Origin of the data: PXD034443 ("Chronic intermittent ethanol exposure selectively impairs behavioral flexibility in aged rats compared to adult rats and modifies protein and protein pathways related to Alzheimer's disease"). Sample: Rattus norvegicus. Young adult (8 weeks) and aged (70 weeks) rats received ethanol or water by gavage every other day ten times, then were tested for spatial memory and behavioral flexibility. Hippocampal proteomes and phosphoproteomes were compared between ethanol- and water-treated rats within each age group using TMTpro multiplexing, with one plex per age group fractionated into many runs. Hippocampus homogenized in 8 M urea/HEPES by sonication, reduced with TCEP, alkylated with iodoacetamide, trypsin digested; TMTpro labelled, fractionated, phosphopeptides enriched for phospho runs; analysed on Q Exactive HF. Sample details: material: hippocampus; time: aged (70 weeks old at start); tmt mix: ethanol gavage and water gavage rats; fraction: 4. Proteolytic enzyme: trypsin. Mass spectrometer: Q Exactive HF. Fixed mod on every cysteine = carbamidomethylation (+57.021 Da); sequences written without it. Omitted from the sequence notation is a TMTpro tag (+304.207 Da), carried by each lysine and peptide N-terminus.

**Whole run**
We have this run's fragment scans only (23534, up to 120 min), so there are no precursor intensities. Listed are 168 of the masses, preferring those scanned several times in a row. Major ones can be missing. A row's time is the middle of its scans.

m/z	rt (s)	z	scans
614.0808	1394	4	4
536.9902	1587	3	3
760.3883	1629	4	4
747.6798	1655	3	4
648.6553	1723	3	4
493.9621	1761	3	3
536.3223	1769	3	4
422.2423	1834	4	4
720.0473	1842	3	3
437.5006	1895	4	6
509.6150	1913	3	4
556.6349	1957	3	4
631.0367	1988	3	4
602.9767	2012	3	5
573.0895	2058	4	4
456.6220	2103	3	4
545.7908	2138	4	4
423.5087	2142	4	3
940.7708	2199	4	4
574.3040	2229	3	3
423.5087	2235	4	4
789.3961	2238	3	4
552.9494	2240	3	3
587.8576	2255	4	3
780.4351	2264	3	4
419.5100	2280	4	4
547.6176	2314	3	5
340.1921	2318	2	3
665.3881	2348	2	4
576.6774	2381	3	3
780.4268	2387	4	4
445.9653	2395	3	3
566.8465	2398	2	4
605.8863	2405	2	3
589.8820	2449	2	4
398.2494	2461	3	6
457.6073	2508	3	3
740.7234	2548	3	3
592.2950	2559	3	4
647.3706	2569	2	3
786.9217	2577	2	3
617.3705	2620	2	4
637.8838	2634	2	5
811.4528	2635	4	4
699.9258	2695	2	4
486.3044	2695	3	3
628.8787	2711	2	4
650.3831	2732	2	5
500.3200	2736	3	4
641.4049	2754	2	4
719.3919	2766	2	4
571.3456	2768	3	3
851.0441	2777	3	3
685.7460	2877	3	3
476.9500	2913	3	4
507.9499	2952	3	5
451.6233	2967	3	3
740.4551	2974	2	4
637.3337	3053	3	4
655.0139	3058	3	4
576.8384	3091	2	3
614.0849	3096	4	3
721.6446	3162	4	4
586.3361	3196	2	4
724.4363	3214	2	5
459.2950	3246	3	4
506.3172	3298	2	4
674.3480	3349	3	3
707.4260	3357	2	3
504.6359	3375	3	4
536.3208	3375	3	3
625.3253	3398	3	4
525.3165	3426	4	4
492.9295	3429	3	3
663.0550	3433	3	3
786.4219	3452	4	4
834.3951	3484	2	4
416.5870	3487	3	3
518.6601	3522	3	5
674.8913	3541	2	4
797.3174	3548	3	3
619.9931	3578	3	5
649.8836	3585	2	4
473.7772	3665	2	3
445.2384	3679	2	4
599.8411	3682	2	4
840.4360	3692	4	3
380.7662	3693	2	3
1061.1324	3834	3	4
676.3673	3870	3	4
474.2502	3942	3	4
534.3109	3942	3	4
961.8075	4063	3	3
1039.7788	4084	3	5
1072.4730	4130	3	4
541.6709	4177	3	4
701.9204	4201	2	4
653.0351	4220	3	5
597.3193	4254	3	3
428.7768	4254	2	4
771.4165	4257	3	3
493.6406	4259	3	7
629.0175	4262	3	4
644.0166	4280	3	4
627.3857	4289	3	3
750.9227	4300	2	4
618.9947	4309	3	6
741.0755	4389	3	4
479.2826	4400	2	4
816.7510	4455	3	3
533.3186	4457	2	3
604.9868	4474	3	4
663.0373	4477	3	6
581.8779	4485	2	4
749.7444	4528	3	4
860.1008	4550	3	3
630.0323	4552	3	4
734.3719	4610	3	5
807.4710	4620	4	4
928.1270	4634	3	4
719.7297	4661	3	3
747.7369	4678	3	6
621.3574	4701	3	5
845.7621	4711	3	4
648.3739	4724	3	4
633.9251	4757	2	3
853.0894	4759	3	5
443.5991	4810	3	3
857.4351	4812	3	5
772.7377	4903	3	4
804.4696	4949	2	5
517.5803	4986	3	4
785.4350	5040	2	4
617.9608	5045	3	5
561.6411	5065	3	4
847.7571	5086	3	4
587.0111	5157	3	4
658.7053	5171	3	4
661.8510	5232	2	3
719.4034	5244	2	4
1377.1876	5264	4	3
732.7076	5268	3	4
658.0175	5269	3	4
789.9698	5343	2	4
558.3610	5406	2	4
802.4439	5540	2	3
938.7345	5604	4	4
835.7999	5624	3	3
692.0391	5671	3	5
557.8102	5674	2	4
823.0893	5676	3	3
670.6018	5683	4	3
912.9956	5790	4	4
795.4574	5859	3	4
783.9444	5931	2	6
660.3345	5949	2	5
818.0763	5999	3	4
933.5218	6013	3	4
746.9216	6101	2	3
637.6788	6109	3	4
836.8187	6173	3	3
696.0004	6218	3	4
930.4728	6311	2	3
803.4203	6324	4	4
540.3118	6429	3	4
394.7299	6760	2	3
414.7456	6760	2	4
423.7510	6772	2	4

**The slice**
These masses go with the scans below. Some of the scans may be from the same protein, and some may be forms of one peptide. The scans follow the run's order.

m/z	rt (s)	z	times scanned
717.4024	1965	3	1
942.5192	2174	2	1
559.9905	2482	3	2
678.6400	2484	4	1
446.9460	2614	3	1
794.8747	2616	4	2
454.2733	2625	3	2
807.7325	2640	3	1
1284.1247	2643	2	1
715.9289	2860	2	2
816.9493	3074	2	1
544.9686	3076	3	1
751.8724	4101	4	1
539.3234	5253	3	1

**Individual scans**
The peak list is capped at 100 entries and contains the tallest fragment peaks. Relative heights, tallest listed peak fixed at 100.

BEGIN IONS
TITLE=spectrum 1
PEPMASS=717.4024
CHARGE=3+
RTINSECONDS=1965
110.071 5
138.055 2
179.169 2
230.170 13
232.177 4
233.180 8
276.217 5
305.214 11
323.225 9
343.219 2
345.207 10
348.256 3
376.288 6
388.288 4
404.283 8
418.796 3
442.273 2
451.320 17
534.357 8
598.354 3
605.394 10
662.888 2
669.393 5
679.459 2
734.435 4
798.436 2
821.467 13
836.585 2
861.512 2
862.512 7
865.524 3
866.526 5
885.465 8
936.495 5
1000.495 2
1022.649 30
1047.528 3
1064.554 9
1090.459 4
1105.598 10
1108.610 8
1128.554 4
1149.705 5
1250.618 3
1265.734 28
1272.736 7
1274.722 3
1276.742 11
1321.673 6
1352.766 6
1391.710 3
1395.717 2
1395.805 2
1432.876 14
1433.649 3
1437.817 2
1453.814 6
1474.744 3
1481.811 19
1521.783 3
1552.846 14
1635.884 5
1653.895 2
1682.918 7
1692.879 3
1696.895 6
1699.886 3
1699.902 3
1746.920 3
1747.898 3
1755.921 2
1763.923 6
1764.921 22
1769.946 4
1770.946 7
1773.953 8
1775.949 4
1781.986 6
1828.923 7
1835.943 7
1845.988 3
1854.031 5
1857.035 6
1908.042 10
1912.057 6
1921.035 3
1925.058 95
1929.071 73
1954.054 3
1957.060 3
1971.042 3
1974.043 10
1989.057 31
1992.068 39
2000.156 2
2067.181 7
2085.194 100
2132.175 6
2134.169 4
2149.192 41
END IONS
Call: VKADQDSEAM(+15.99)K
How sure: 99%
Source protein: Talin 1 (Tln1, G3V852)
Peak assignments: 451.320 -> y_1; 598.354 -> y_2; 669.393 -> y_3; 798.436 -> y_4; 885.465 -> y_5; 1000.495 -> y_6; 1128.554 -> y_7; 1746.920 -> y_10; 404.283 -> b_1; 836.585 -> b_2; 418.796 -> b_2++; 1022.649 -> b_4; 1265.734 -> b_6; 1352.766 -> b_7; 1481.811 -> b_8; 1552.846 -> b_9; 1699.886 -> b_10; 534.357 -> y_2-CH4SO; 605.394 -> y_3-CH4SO; 734.435 -> y_4-CH4SO; 821.467 -> y_5-CH4SO; 936.495 -> y_6-CH4SO; 1064.554 -> y_7-CH4SO; 1250.618 -> y_9-CH4SO; 1682.918 -> y_10-CH4SO; 1635.884 -> b_10-CH4SO; 376.288 -> a_1; 1453.814 -> a_8; 305.214 -> tag ion

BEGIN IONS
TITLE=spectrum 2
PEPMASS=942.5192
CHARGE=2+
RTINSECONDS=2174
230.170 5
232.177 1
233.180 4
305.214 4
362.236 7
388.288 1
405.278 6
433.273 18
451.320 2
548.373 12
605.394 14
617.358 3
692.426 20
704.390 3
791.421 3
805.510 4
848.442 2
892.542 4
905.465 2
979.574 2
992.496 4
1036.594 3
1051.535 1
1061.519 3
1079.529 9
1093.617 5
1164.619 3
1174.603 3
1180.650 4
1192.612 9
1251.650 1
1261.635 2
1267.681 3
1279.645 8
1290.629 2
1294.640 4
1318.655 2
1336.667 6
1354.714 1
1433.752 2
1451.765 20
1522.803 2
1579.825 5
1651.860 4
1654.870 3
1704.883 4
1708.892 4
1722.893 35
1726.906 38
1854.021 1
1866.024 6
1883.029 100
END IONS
Call: GAPSSSGGSSISGPK
How sure: 99%
Source protein: Serine/threonine-protein kinase DCLK2 (Dclk2, Q5MPA9)
Peak assignments: 451.320 -> y_1; 548.373 -> y_2; 605.394 -> y_3; 692.426 -> y_4; 805.510 -> y_5; 892.542 -> y_6; 979.574 -> y_7; 1036.594 -> y_8; 1093.617 -> y_9; 1180.650 -> y_10; 1267.681 -> y_11; 1354.714 -> y_12; 1451.765 -> y_13; 1522.803 -> y_14; 362.236 -> b_1; 433.273 -> b_2; 617.358 -> b_4; 704.390 -> b_5; 791.421 -> b_6; 848.442 -> b_7; 905.465 -> b_8; 992.496 -> b_9; 1079.529 -> b_10; 1192.612 -> b_11; 1279.645 -> b_12; 1336.667 -> b_13; 1433.752 -> y_13-H2O; 1061.519 -> b_10-H2O; 1174.603 -> b_11-H2O; 1261.635 -> b_12-H2O; 1318.655 -> b_13-H2O; 405.278 -> a_2; 1051.535 -> a_10; 1164.619 -> a_11; 1251.650 -> a_12; 305.214 -> tag ion

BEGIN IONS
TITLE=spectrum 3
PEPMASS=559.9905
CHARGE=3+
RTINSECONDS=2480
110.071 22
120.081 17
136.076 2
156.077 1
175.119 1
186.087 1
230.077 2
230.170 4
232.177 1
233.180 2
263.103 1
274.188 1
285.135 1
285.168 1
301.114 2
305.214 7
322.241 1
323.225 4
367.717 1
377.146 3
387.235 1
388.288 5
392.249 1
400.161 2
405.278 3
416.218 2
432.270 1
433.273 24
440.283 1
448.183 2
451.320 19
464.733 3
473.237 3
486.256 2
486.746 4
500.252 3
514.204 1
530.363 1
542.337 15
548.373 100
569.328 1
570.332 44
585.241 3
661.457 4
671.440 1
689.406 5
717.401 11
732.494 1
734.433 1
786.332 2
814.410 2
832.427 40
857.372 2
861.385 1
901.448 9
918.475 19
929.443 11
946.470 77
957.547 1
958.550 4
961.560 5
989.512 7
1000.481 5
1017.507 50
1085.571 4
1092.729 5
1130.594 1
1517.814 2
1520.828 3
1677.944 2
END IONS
Call: QHFN(+0.98)NALPK
How sure: 85%
Alternatives: QHFNN(+0.98)ALPK (prob. 15%)
The fragments leave the site open.
Source protein: Serine/threonine-protein kinase DCLK2 (Dclk2, Q5MPA9)
Peak assignments, taking the likeliest candidate: 451.320 -> y_1; 548.373 -> y_2; 661.457 -> y_3; 732.494 -> y_4; 961.560 -> y_6; 433.273 -> b_1; 570.332 -> b_2; 717.401 -> b_3; 832.427 -> b_4; 946.470 -> b_5; 1017.507 -> b_6; 1130.594 -> b_7; 530.363 -> y_2-H2O; 814.410 -> b_4-H2O; 929.443 -> b_5-NH3; 464.733 -> b_5-H2O++; 1000.481 -> b_6-NH3; 500.252 -> b_6-H2O++; 405.278 -> a_1; 542.337 -> a_2; 689.406 -> a_3; 918.475 -> a_5; 989.512 -> a_6; 186.087 -> internal-NA; 230.077 -> internal-N(+0.98)N; 263.103 -> internal-FN(+0.98); 285.135 -> internal-HF; 301.114 -> internal-N(+0.98)NA; 377.146 -> internal-FN(+0.98)N; 400.161 -> internal-HFN(+0.98); 448.183 -> internal-FN(+0.98)NA; 514.204 -> internal-HFN(+0.98)N; 110.071 -> H immonium; 120.081 -> F immonium; 305.214 -> tag ion

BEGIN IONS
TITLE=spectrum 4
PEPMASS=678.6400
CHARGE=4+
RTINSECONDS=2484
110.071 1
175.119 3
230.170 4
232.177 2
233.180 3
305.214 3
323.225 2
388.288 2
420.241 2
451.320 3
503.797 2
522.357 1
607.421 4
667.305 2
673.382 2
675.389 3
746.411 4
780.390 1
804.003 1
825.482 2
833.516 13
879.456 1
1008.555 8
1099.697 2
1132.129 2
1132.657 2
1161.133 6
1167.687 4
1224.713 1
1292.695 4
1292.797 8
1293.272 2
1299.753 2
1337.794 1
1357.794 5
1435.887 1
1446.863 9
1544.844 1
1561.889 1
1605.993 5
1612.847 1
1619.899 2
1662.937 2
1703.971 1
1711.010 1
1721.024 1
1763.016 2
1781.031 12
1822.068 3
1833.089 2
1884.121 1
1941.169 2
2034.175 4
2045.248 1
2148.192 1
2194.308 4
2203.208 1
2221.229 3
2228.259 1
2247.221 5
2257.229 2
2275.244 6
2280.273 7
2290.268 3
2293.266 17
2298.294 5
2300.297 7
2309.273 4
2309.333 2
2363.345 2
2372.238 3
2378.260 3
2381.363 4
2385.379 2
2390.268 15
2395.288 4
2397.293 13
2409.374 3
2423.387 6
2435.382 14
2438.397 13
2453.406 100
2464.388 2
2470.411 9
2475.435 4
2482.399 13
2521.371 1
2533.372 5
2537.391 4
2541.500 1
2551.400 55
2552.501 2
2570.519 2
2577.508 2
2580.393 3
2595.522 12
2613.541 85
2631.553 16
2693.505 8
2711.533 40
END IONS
Call: SCDLVGEKDKESK
How sure: 90%
Source protein: Cation-dependent mannose-6-phosphate receptor (M6pr, Q6AY20)
Peak assignments: 451.320 -> y_1; 1099.697 -> y_4; 1833.089 -> y_8; 2045.248 -> y_10; 667.305 -> b_3; 780.390 -> b_4; 879.456 -> b_5; 1612.847 -> b_9; 2711.533 -> precursor; 305.214 -> tag ion

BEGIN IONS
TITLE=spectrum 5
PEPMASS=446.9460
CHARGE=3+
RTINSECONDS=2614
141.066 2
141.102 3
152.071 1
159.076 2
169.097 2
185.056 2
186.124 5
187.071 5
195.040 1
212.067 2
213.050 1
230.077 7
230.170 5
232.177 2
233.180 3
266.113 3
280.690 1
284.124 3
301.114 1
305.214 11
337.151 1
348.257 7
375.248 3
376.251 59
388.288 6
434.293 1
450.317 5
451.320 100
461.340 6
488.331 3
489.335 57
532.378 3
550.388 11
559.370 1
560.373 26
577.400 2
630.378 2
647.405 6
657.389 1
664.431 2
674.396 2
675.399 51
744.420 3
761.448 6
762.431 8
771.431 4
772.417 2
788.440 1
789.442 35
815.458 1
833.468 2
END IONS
Call: AIADNVK
How sure: 99%
Source protein: Triosephosphate isomerase (Tpi1, P48500)
Peak assignments: 451.320 -> y_1; 550.388 -> y_2; 664.431 -> y_3; 376.251 -> b_1; 489.335 -> b_2; 560.373 -> b_3; 675.399 -> b_4; 789.442 -> b_5; 434.293 -> y_1-NH3; 647.405 -> y_3-NH3; 761.448 -> y_4-H2O; 762.431 -> y_4-NH3; 833.468 -> y_5-NH3; 657.389 -> b_4-H2O; 771.431 -> b_5-H2O; 772.417 -> b_5-NH3; 348.257 -> a_1; 461.340 -> a_2; 532.378 -> a_3; 159.076 -> internal-AD-CO; 187.071 -> internal-AD; 230.077 -> internal-DN; 301.114 -> internal-ADN; 305.214 -> tag ion

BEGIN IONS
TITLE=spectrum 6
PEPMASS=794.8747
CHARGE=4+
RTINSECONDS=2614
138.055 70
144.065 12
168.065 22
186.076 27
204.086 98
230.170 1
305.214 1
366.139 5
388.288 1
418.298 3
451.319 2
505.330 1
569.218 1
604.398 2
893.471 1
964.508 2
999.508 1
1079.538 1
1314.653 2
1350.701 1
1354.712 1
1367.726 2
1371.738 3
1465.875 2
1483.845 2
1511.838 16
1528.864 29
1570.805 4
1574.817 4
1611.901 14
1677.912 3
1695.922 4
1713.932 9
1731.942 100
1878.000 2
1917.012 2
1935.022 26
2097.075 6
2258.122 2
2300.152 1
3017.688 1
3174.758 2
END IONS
Call: LSVECAN(+1647.61)K
How sure: 90%
Source protein: Synaptophysin (Syp, P07825)
Peak assignments: 451.319 -> y_1; 418.298 -> b_1; 505.330 -> b_2; 604.398 -> b_3; 893.471 -> b_5; 964.508 -> b_6; 138.055 -> HexNAc fragment oxonium; 144.065 -> HexNAc fragment oxonium; 168.065 -> HexNAc-2H2O oxonium; 186.076 -> HexNAc-H2O oxonium; 204.086 -> HexNAc oxonium; 366.139 -> HexHexNAc oxonium; 1528.864 -> Y0; 1731.942 -> Y1; 1878.000 -> Y1+Fuc; 1935.022 -> Y2; 2097.075 -> Y3; 305.214 -> tag ion

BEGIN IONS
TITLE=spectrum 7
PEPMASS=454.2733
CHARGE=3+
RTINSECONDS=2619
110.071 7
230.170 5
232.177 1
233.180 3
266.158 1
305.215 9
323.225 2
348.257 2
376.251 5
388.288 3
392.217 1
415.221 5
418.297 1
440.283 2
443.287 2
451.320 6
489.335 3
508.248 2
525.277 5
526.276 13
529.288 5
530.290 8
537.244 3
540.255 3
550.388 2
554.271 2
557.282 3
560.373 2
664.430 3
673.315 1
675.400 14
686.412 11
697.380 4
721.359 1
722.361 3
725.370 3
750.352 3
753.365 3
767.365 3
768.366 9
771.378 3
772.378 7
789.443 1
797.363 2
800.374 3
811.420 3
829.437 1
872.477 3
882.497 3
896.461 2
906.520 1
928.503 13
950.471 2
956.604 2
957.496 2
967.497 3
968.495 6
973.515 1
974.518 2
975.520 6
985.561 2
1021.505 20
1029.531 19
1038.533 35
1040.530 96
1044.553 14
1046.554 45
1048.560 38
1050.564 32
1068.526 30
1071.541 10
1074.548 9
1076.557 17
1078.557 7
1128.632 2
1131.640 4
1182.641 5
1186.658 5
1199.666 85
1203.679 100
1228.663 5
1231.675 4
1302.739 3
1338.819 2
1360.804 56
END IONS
Call: AIADNVK plus a sodium ion in place of a proton (+21.982 Da), site not determined
How sure: 40%
Source protein: Triosephosphate isomerase (Tpi1, P48500), if the peptide is right
Peak assignments: 451.320 -> y_1; 550.388 -> y_2; 664.430 -> y_3; 872.477 -> y_5; 985.561 -> y_6; 376.251 -> b_1; 489.335 -> b_2; 560.373 -> b_3; 697.380 -> b_4; 811.420 -> b_5; 392.217 -> y_4-H2O++; 348.257 -> a_1; 1360.804 -> precursor; 305.215 -> tag ion

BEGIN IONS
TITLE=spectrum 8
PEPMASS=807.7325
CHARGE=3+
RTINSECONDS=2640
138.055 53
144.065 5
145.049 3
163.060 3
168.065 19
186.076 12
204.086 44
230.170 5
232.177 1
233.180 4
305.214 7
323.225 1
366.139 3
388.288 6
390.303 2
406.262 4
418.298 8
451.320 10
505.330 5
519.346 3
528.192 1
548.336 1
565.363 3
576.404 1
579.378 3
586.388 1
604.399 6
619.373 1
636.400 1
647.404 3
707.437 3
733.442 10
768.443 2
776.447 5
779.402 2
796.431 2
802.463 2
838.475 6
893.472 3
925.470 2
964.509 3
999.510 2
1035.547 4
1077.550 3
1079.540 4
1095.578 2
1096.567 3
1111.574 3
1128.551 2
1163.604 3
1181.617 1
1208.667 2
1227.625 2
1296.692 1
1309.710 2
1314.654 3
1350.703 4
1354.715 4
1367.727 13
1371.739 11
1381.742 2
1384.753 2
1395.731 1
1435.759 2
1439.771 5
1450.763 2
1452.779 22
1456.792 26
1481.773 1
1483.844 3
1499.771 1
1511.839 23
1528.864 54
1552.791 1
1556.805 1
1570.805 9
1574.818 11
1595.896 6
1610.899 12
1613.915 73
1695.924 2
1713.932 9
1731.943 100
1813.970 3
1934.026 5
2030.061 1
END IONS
Call: LSVECAN(+892.32)K
How sure: 90%
Source protein: Synaptophysin (Syp, P07825)
Peak assignments: 451.320 -> y_1; 565.363 -> y_2; 636.400 -> y_3; 796.431 -> y_4; 925.470 -> y_5; 1111.574 -> y_7; 418.298 -> b_1; 505.330 -> b_2; 604.399 -> b_3; 733.442 -> b_4; 893.472 -> b_5; 964.509 -> b_6; 548.336 -> y_2-NH3; 619.373 -> y_3-NH3; 779.402 -> y_4-NH3; 586.388 -> b_3-H2O; 390.303 -> a_1; 576.404 -> a_3; 138.055 -> HexNAc fragment oxonium; 144.065 -> HexNAc fragment oxonium; 168.065 -> HexNAc-2H2O oxonium; 186.076 -> HexNAc-H2O oxonium; 204.086 -> HexNAc oxonium; 366.139 -> HexHexNAc oxonium; 528.192 -> Hex2HexNAc oxonium; 1528.864 -> Y0; 1731.943 -> Y1; 305.214 -> tag ion

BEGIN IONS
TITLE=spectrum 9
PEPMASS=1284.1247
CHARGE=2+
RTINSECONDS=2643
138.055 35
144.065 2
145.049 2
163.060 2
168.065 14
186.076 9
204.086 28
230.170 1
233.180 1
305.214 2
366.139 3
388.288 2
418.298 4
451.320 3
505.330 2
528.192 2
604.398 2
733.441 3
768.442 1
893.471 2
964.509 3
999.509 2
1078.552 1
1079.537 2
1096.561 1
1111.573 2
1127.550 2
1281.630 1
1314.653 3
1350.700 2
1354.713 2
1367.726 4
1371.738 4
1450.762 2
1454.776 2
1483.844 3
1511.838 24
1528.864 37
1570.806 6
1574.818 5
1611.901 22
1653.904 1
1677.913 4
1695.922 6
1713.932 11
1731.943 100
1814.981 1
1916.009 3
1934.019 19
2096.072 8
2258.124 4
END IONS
Call: LSVECANK with an N-glycan of about 1038 Da, composition not settled
How sure: 90%
Source protein: Synaptophysin (Syp, P07825)
Peak assignments: 451.320 -> y_1; 1111.573 -> y_7; 418.298 -> b_1; 505.330 -> b_2; 604.398 -> b_3; 733.441 -> b_4; 893.471 -> b_5; 964.509 -> b_6; 1078.552 -> b_7; 138.055 -> HexNAc fragment oxonium; 144.065 -> HexNAc fragment oxonium; 168.065 -> HexNAc-2H2O oxonium; 186.076 -> HexNAc-H2O oxonium; 204.086 -> HexNAc oxonium; 366.139 -> HexHexNAc oxonium; 528.192 -> Hex2HexNAc oxonium; 1528.864 -> Y0; 1731.943 -> Y1; 305.214 -> tag ion

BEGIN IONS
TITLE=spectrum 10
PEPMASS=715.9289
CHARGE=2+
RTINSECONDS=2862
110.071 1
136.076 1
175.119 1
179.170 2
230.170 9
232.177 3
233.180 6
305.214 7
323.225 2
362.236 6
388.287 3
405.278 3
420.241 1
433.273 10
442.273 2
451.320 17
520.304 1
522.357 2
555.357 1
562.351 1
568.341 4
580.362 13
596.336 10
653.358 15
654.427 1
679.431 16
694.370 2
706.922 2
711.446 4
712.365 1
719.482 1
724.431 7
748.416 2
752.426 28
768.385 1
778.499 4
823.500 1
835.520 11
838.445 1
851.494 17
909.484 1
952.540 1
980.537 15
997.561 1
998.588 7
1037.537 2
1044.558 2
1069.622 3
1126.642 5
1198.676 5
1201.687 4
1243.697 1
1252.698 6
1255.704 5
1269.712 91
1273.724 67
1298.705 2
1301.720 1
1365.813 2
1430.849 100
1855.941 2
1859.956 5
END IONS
Call: GAYGVVEK
How sure: 99%
Source protein: mitogen-activated protein kinase kinase (Map2k6, A0ABK0M3C5)
Peak assignments: 451.320 -> y_1; 580.362 -> y_2; 679.431 -> y_3; 778.499 -> y_4; 835.520 -> y_5; 998.588 -> y_6; 1069.622 -> y_7; 362.236 -> b_1; 433.273 -> b_2; 596.336 -> b_3; 653.358 -> b_4; 752.426 -> b_5; 851.494 -> b_6; 980.537 -> b_7; 562.351 -> y_2-H2O; 405.278 -> a_2; 568.341 -> a_3; 724.431 -> a_5; 823.500 -> a_6; 952.540 -> a_7; 706.922 -> precursor-H2O++; 1430.849 -> precursor; 136.076 -> Y immonium; 305.214 -> tag ion

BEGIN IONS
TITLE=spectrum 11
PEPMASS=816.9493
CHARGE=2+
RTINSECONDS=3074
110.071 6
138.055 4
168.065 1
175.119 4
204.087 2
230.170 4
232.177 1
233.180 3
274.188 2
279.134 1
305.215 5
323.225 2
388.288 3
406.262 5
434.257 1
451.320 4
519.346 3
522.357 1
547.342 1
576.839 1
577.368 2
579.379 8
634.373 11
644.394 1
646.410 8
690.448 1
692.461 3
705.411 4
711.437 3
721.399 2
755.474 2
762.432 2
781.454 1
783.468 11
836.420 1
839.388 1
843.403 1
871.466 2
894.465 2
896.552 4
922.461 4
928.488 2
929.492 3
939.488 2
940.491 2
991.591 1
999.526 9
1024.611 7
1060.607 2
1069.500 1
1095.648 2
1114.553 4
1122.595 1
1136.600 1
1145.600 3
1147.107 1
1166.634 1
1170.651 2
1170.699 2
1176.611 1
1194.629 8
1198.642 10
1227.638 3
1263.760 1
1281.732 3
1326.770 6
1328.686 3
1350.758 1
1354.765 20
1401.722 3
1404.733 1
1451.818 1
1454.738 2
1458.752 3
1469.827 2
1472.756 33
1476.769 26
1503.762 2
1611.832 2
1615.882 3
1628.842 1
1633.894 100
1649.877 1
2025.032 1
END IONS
Call: TIDAGCKPY
How sure: 99%
Source protein: mitogen-activated protein kinase kinase (Map2k6, A0ABK0M3C5)
Peak assignments: 279.134 -> y_2; 711.437 -> y_3; 871.466 -> y_4; 928.488 -> y_5; 999.526 -> y_6; 1114.553 -> y_7; 1227.638 -> y_8; 406.262 -> b_1; 519.346 -> b_2; 634.373 -> b_3; 705.411 -> b_4; 762.432 -> b_5; 922.461 -> b_6; 1354.765 -> b_7; 1451.818 -> b_8; 894.465 -> a_6; 1326.770 -> a_7; 305.215 -> tag ion

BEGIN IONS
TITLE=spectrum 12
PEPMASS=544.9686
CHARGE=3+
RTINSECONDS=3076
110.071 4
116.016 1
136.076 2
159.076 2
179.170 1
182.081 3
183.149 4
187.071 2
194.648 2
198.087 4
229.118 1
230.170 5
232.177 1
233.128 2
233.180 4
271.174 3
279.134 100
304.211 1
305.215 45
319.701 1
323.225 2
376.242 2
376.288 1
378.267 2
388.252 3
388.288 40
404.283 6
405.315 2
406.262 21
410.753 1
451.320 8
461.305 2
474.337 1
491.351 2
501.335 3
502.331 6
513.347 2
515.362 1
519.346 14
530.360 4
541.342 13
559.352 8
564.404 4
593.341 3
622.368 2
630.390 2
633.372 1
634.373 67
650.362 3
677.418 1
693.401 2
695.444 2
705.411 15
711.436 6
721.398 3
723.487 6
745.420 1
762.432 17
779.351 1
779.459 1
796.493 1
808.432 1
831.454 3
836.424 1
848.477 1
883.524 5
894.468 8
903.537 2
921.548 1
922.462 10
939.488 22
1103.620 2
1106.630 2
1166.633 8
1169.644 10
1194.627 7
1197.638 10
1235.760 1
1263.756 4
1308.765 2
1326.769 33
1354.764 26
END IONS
The same neutral mass as scan 11, in a different charge state and at about the same time. Recurring here: scan 11's b_2, b_3, b_4, b_5, b_6, b_7, y_2 and y_3.
Call: TIDAGCKPY
How sure: 99%
Source protein: mitogen-activated protein kinase kinase (Map2k6, A0ABK0M3C5)
Peak assignments: 182.081 -> y_1; 279.134 -> y_2; 711.436 -> y_3; 406.262 -> b_1; 519.346 -> b_2; 634.373 -> b_3; 705.411 -> b_4; 762.432 -> b_5; 922.462 -> b_6; 1354.764 -> b_7; 501.335 -> b_2-H2O; 378.267 -> a_1; 491.351 -> a_2; 677.418 -> a_4; 894.468 -> a_6; 1326.769 -> a_7; 159.076 -> internal-DA-CO; 187.071 -> internal-DA; 229.118 -> internal-ID; 530.360 -> internal-KP; 593.341 -> internal-CK; 650.362 -> internal-GCK; 721.398 -> internal-AGCK; 136.076 -> Y immonium; 305.215 -> tag ion

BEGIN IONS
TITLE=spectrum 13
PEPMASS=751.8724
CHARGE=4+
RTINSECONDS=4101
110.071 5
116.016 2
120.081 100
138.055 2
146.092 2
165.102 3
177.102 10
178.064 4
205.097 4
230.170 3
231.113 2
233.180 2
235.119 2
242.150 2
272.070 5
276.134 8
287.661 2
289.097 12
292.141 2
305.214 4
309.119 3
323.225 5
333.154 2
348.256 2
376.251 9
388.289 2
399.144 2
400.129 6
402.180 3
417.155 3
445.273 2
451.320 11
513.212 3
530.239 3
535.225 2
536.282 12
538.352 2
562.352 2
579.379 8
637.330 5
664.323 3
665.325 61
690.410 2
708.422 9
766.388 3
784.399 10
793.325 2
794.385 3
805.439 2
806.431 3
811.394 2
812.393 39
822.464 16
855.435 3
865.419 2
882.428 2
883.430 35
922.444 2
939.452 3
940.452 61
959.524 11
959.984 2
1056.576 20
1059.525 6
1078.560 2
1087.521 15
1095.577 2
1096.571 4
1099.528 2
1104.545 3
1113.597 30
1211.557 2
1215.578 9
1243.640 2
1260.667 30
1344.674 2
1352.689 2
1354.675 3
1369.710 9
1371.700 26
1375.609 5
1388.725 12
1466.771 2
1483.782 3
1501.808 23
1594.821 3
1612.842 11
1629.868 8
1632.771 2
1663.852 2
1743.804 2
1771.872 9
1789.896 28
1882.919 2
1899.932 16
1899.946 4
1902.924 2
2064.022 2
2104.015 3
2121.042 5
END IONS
Call: ACEFAGFQCQIQFGPHNEQK
How sure: 99%
Source protein: Talin 1 (Tln1, G3V852)
Peak assignments: 451.320 -> y_1; 579.379 -> y_2; 708.422 -> y_3; 822.464 -> y_4; 959.524 -> y_5; 1056.576 -> y_6; 1113.597 -> y_7; 1260.667 -> y_8; 1388.725 -> y_9; 1501.808 -> y_10; 1629.868 -> y_11; 1789.896 -> y_12; 376.251 -> b_1; 536.282 -> b_2; 665.325 -> b_3; 812.393 -> b_4; 883.430 -> b_5; 940.452 -> b_6; 1087.521 -> b_7; 1215.578 -> b_8; 1375.609 -> b_9; 562.352 -> y_2-NH3; 690.410 -> y_3-H2O; 805.439 -> y_4-NH3; 1095.577 -> y_7-H2O; 1096.571 -> y_7-NH3; 1243.640 -> y_8-NH3; 1371.700 -> y_9-NH3; 1612.842 -> y_11-NH3; 806.431 -> y_11-H2O++; 1771.872 -> y_12-H2O; 1899.946 -> y_13-H2O; 794.385 -> b_4-H2O; 865.419 -> b_5-H2O; 922.444 -> b_6-H2O; 348.256 -> a_1; 637.330 -> a_3; 784.399 -> a_4; 855.435 -> a_5; 1059.525 -> a_7; 177.102 -> internal-GF-CO; 205.097 -> internal-GF; 235.119 -> internal-PH; 242.150 -> internal-QI; 276.134 -> internal-FQ; 289.097 -> internal-QC; 292.141 -> internal-GPH; 333.154 -> internal-GFQ; 402.180 -> internal-CQI; 417.155 -> internal-QCQ; 530.239 -> internal-QCQI; 110.071 -> H immonium; 120.081 -> F immonium; 305.214 -> tag ion

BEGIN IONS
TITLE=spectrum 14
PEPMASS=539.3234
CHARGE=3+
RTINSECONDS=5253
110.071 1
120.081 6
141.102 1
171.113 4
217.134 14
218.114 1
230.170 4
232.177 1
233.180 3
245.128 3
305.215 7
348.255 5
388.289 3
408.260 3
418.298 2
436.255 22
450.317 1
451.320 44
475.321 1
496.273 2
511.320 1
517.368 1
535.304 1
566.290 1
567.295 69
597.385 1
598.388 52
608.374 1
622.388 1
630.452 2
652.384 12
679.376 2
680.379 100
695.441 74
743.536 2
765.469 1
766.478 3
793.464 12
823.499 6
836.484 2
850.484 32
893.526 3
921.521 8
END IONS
Call: MMIIGAPFK
How sure: 99%
Source protein: Glutathione S-transferase alpha-4 (Gsta4, P14942)
Peak assignments: 451.320 -> y_1; 598.388 -> y_2; 695.441 -> y_3; 766.478 -> y_4; 823.499 -> y_5; 436.255 -> b_1; 567.295 -> b_2; 680.379 -> b_3; 793.464 -> b_4; 850.484 -> b_5; 921.521 -> b_6; 408.260 -> a_1; 652.384 -> a_3; 765.469 -> a_4; 893.526 -> a_6; 171.113 -> internal-IG; 217.134 -> internal-PF-CO; 245.128 -> internal-PF; 120.081 -> F immonium; 305.215 -> tag ion

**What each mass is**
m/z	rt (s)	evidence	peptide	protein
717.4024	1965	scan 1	VKADQDSEAM(+15.99)K	Tln1
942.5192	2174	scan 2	GAPSSSGGSSISGPK	Dclk2
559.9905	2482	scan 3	QHFN(+0.98)NALPK (site uncertain)	Dclk2
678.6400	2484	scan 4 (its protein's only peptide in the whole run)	SCDLVGEKDKESK	M6pr (rests on one peptide)
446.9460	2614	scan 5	AIADNVK	Tpi1
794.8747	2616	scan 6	LSVECAN(+1647.61)K	Syp
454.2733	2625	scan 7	AIADNVK plus a sodium ion in place of a proton (+21.982 Da), site not determined (only a guess)	Tpi1, if the peptide is right
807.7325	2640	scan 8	LSVECAN(+892.32)K	Syp
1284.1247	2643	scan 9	LSVECANK, glycosylated (about 1038 Da of glycan, composition uncertain)	Syp
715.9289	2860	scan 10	GAYGVVEK	Map2k6
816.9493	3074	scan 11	TIDAGCKPY	Map2k6
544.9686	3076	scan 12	TIDAGCKPY	Map2k6
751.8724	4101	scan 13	ACEFAGFQCQIQFGPHNEQK	Tln1
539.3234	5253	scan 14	MMIIGAPFK	Gsta4

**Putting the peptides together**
- Scans 1 and 13: 2 peptides of Talin 1 (Tln1, G3V852). These scans cover residues 235-254 and 2493-2503 of its 2590 residues.
- Scans 2 and 3: 2 peptides of Serine/threonine-protein kinase DCLK2 (Dclk2, Q5MPA9). These scans cover residues 26-40 and 686-694 of its 767 residues.
- Scans 10, 11 and 12: 2 peptides of mitogen-activated protein kinase kinase (Map2k6, A0ABK0M3C5). These scans cover residues 63-70 and 212-220 of its 335 residues.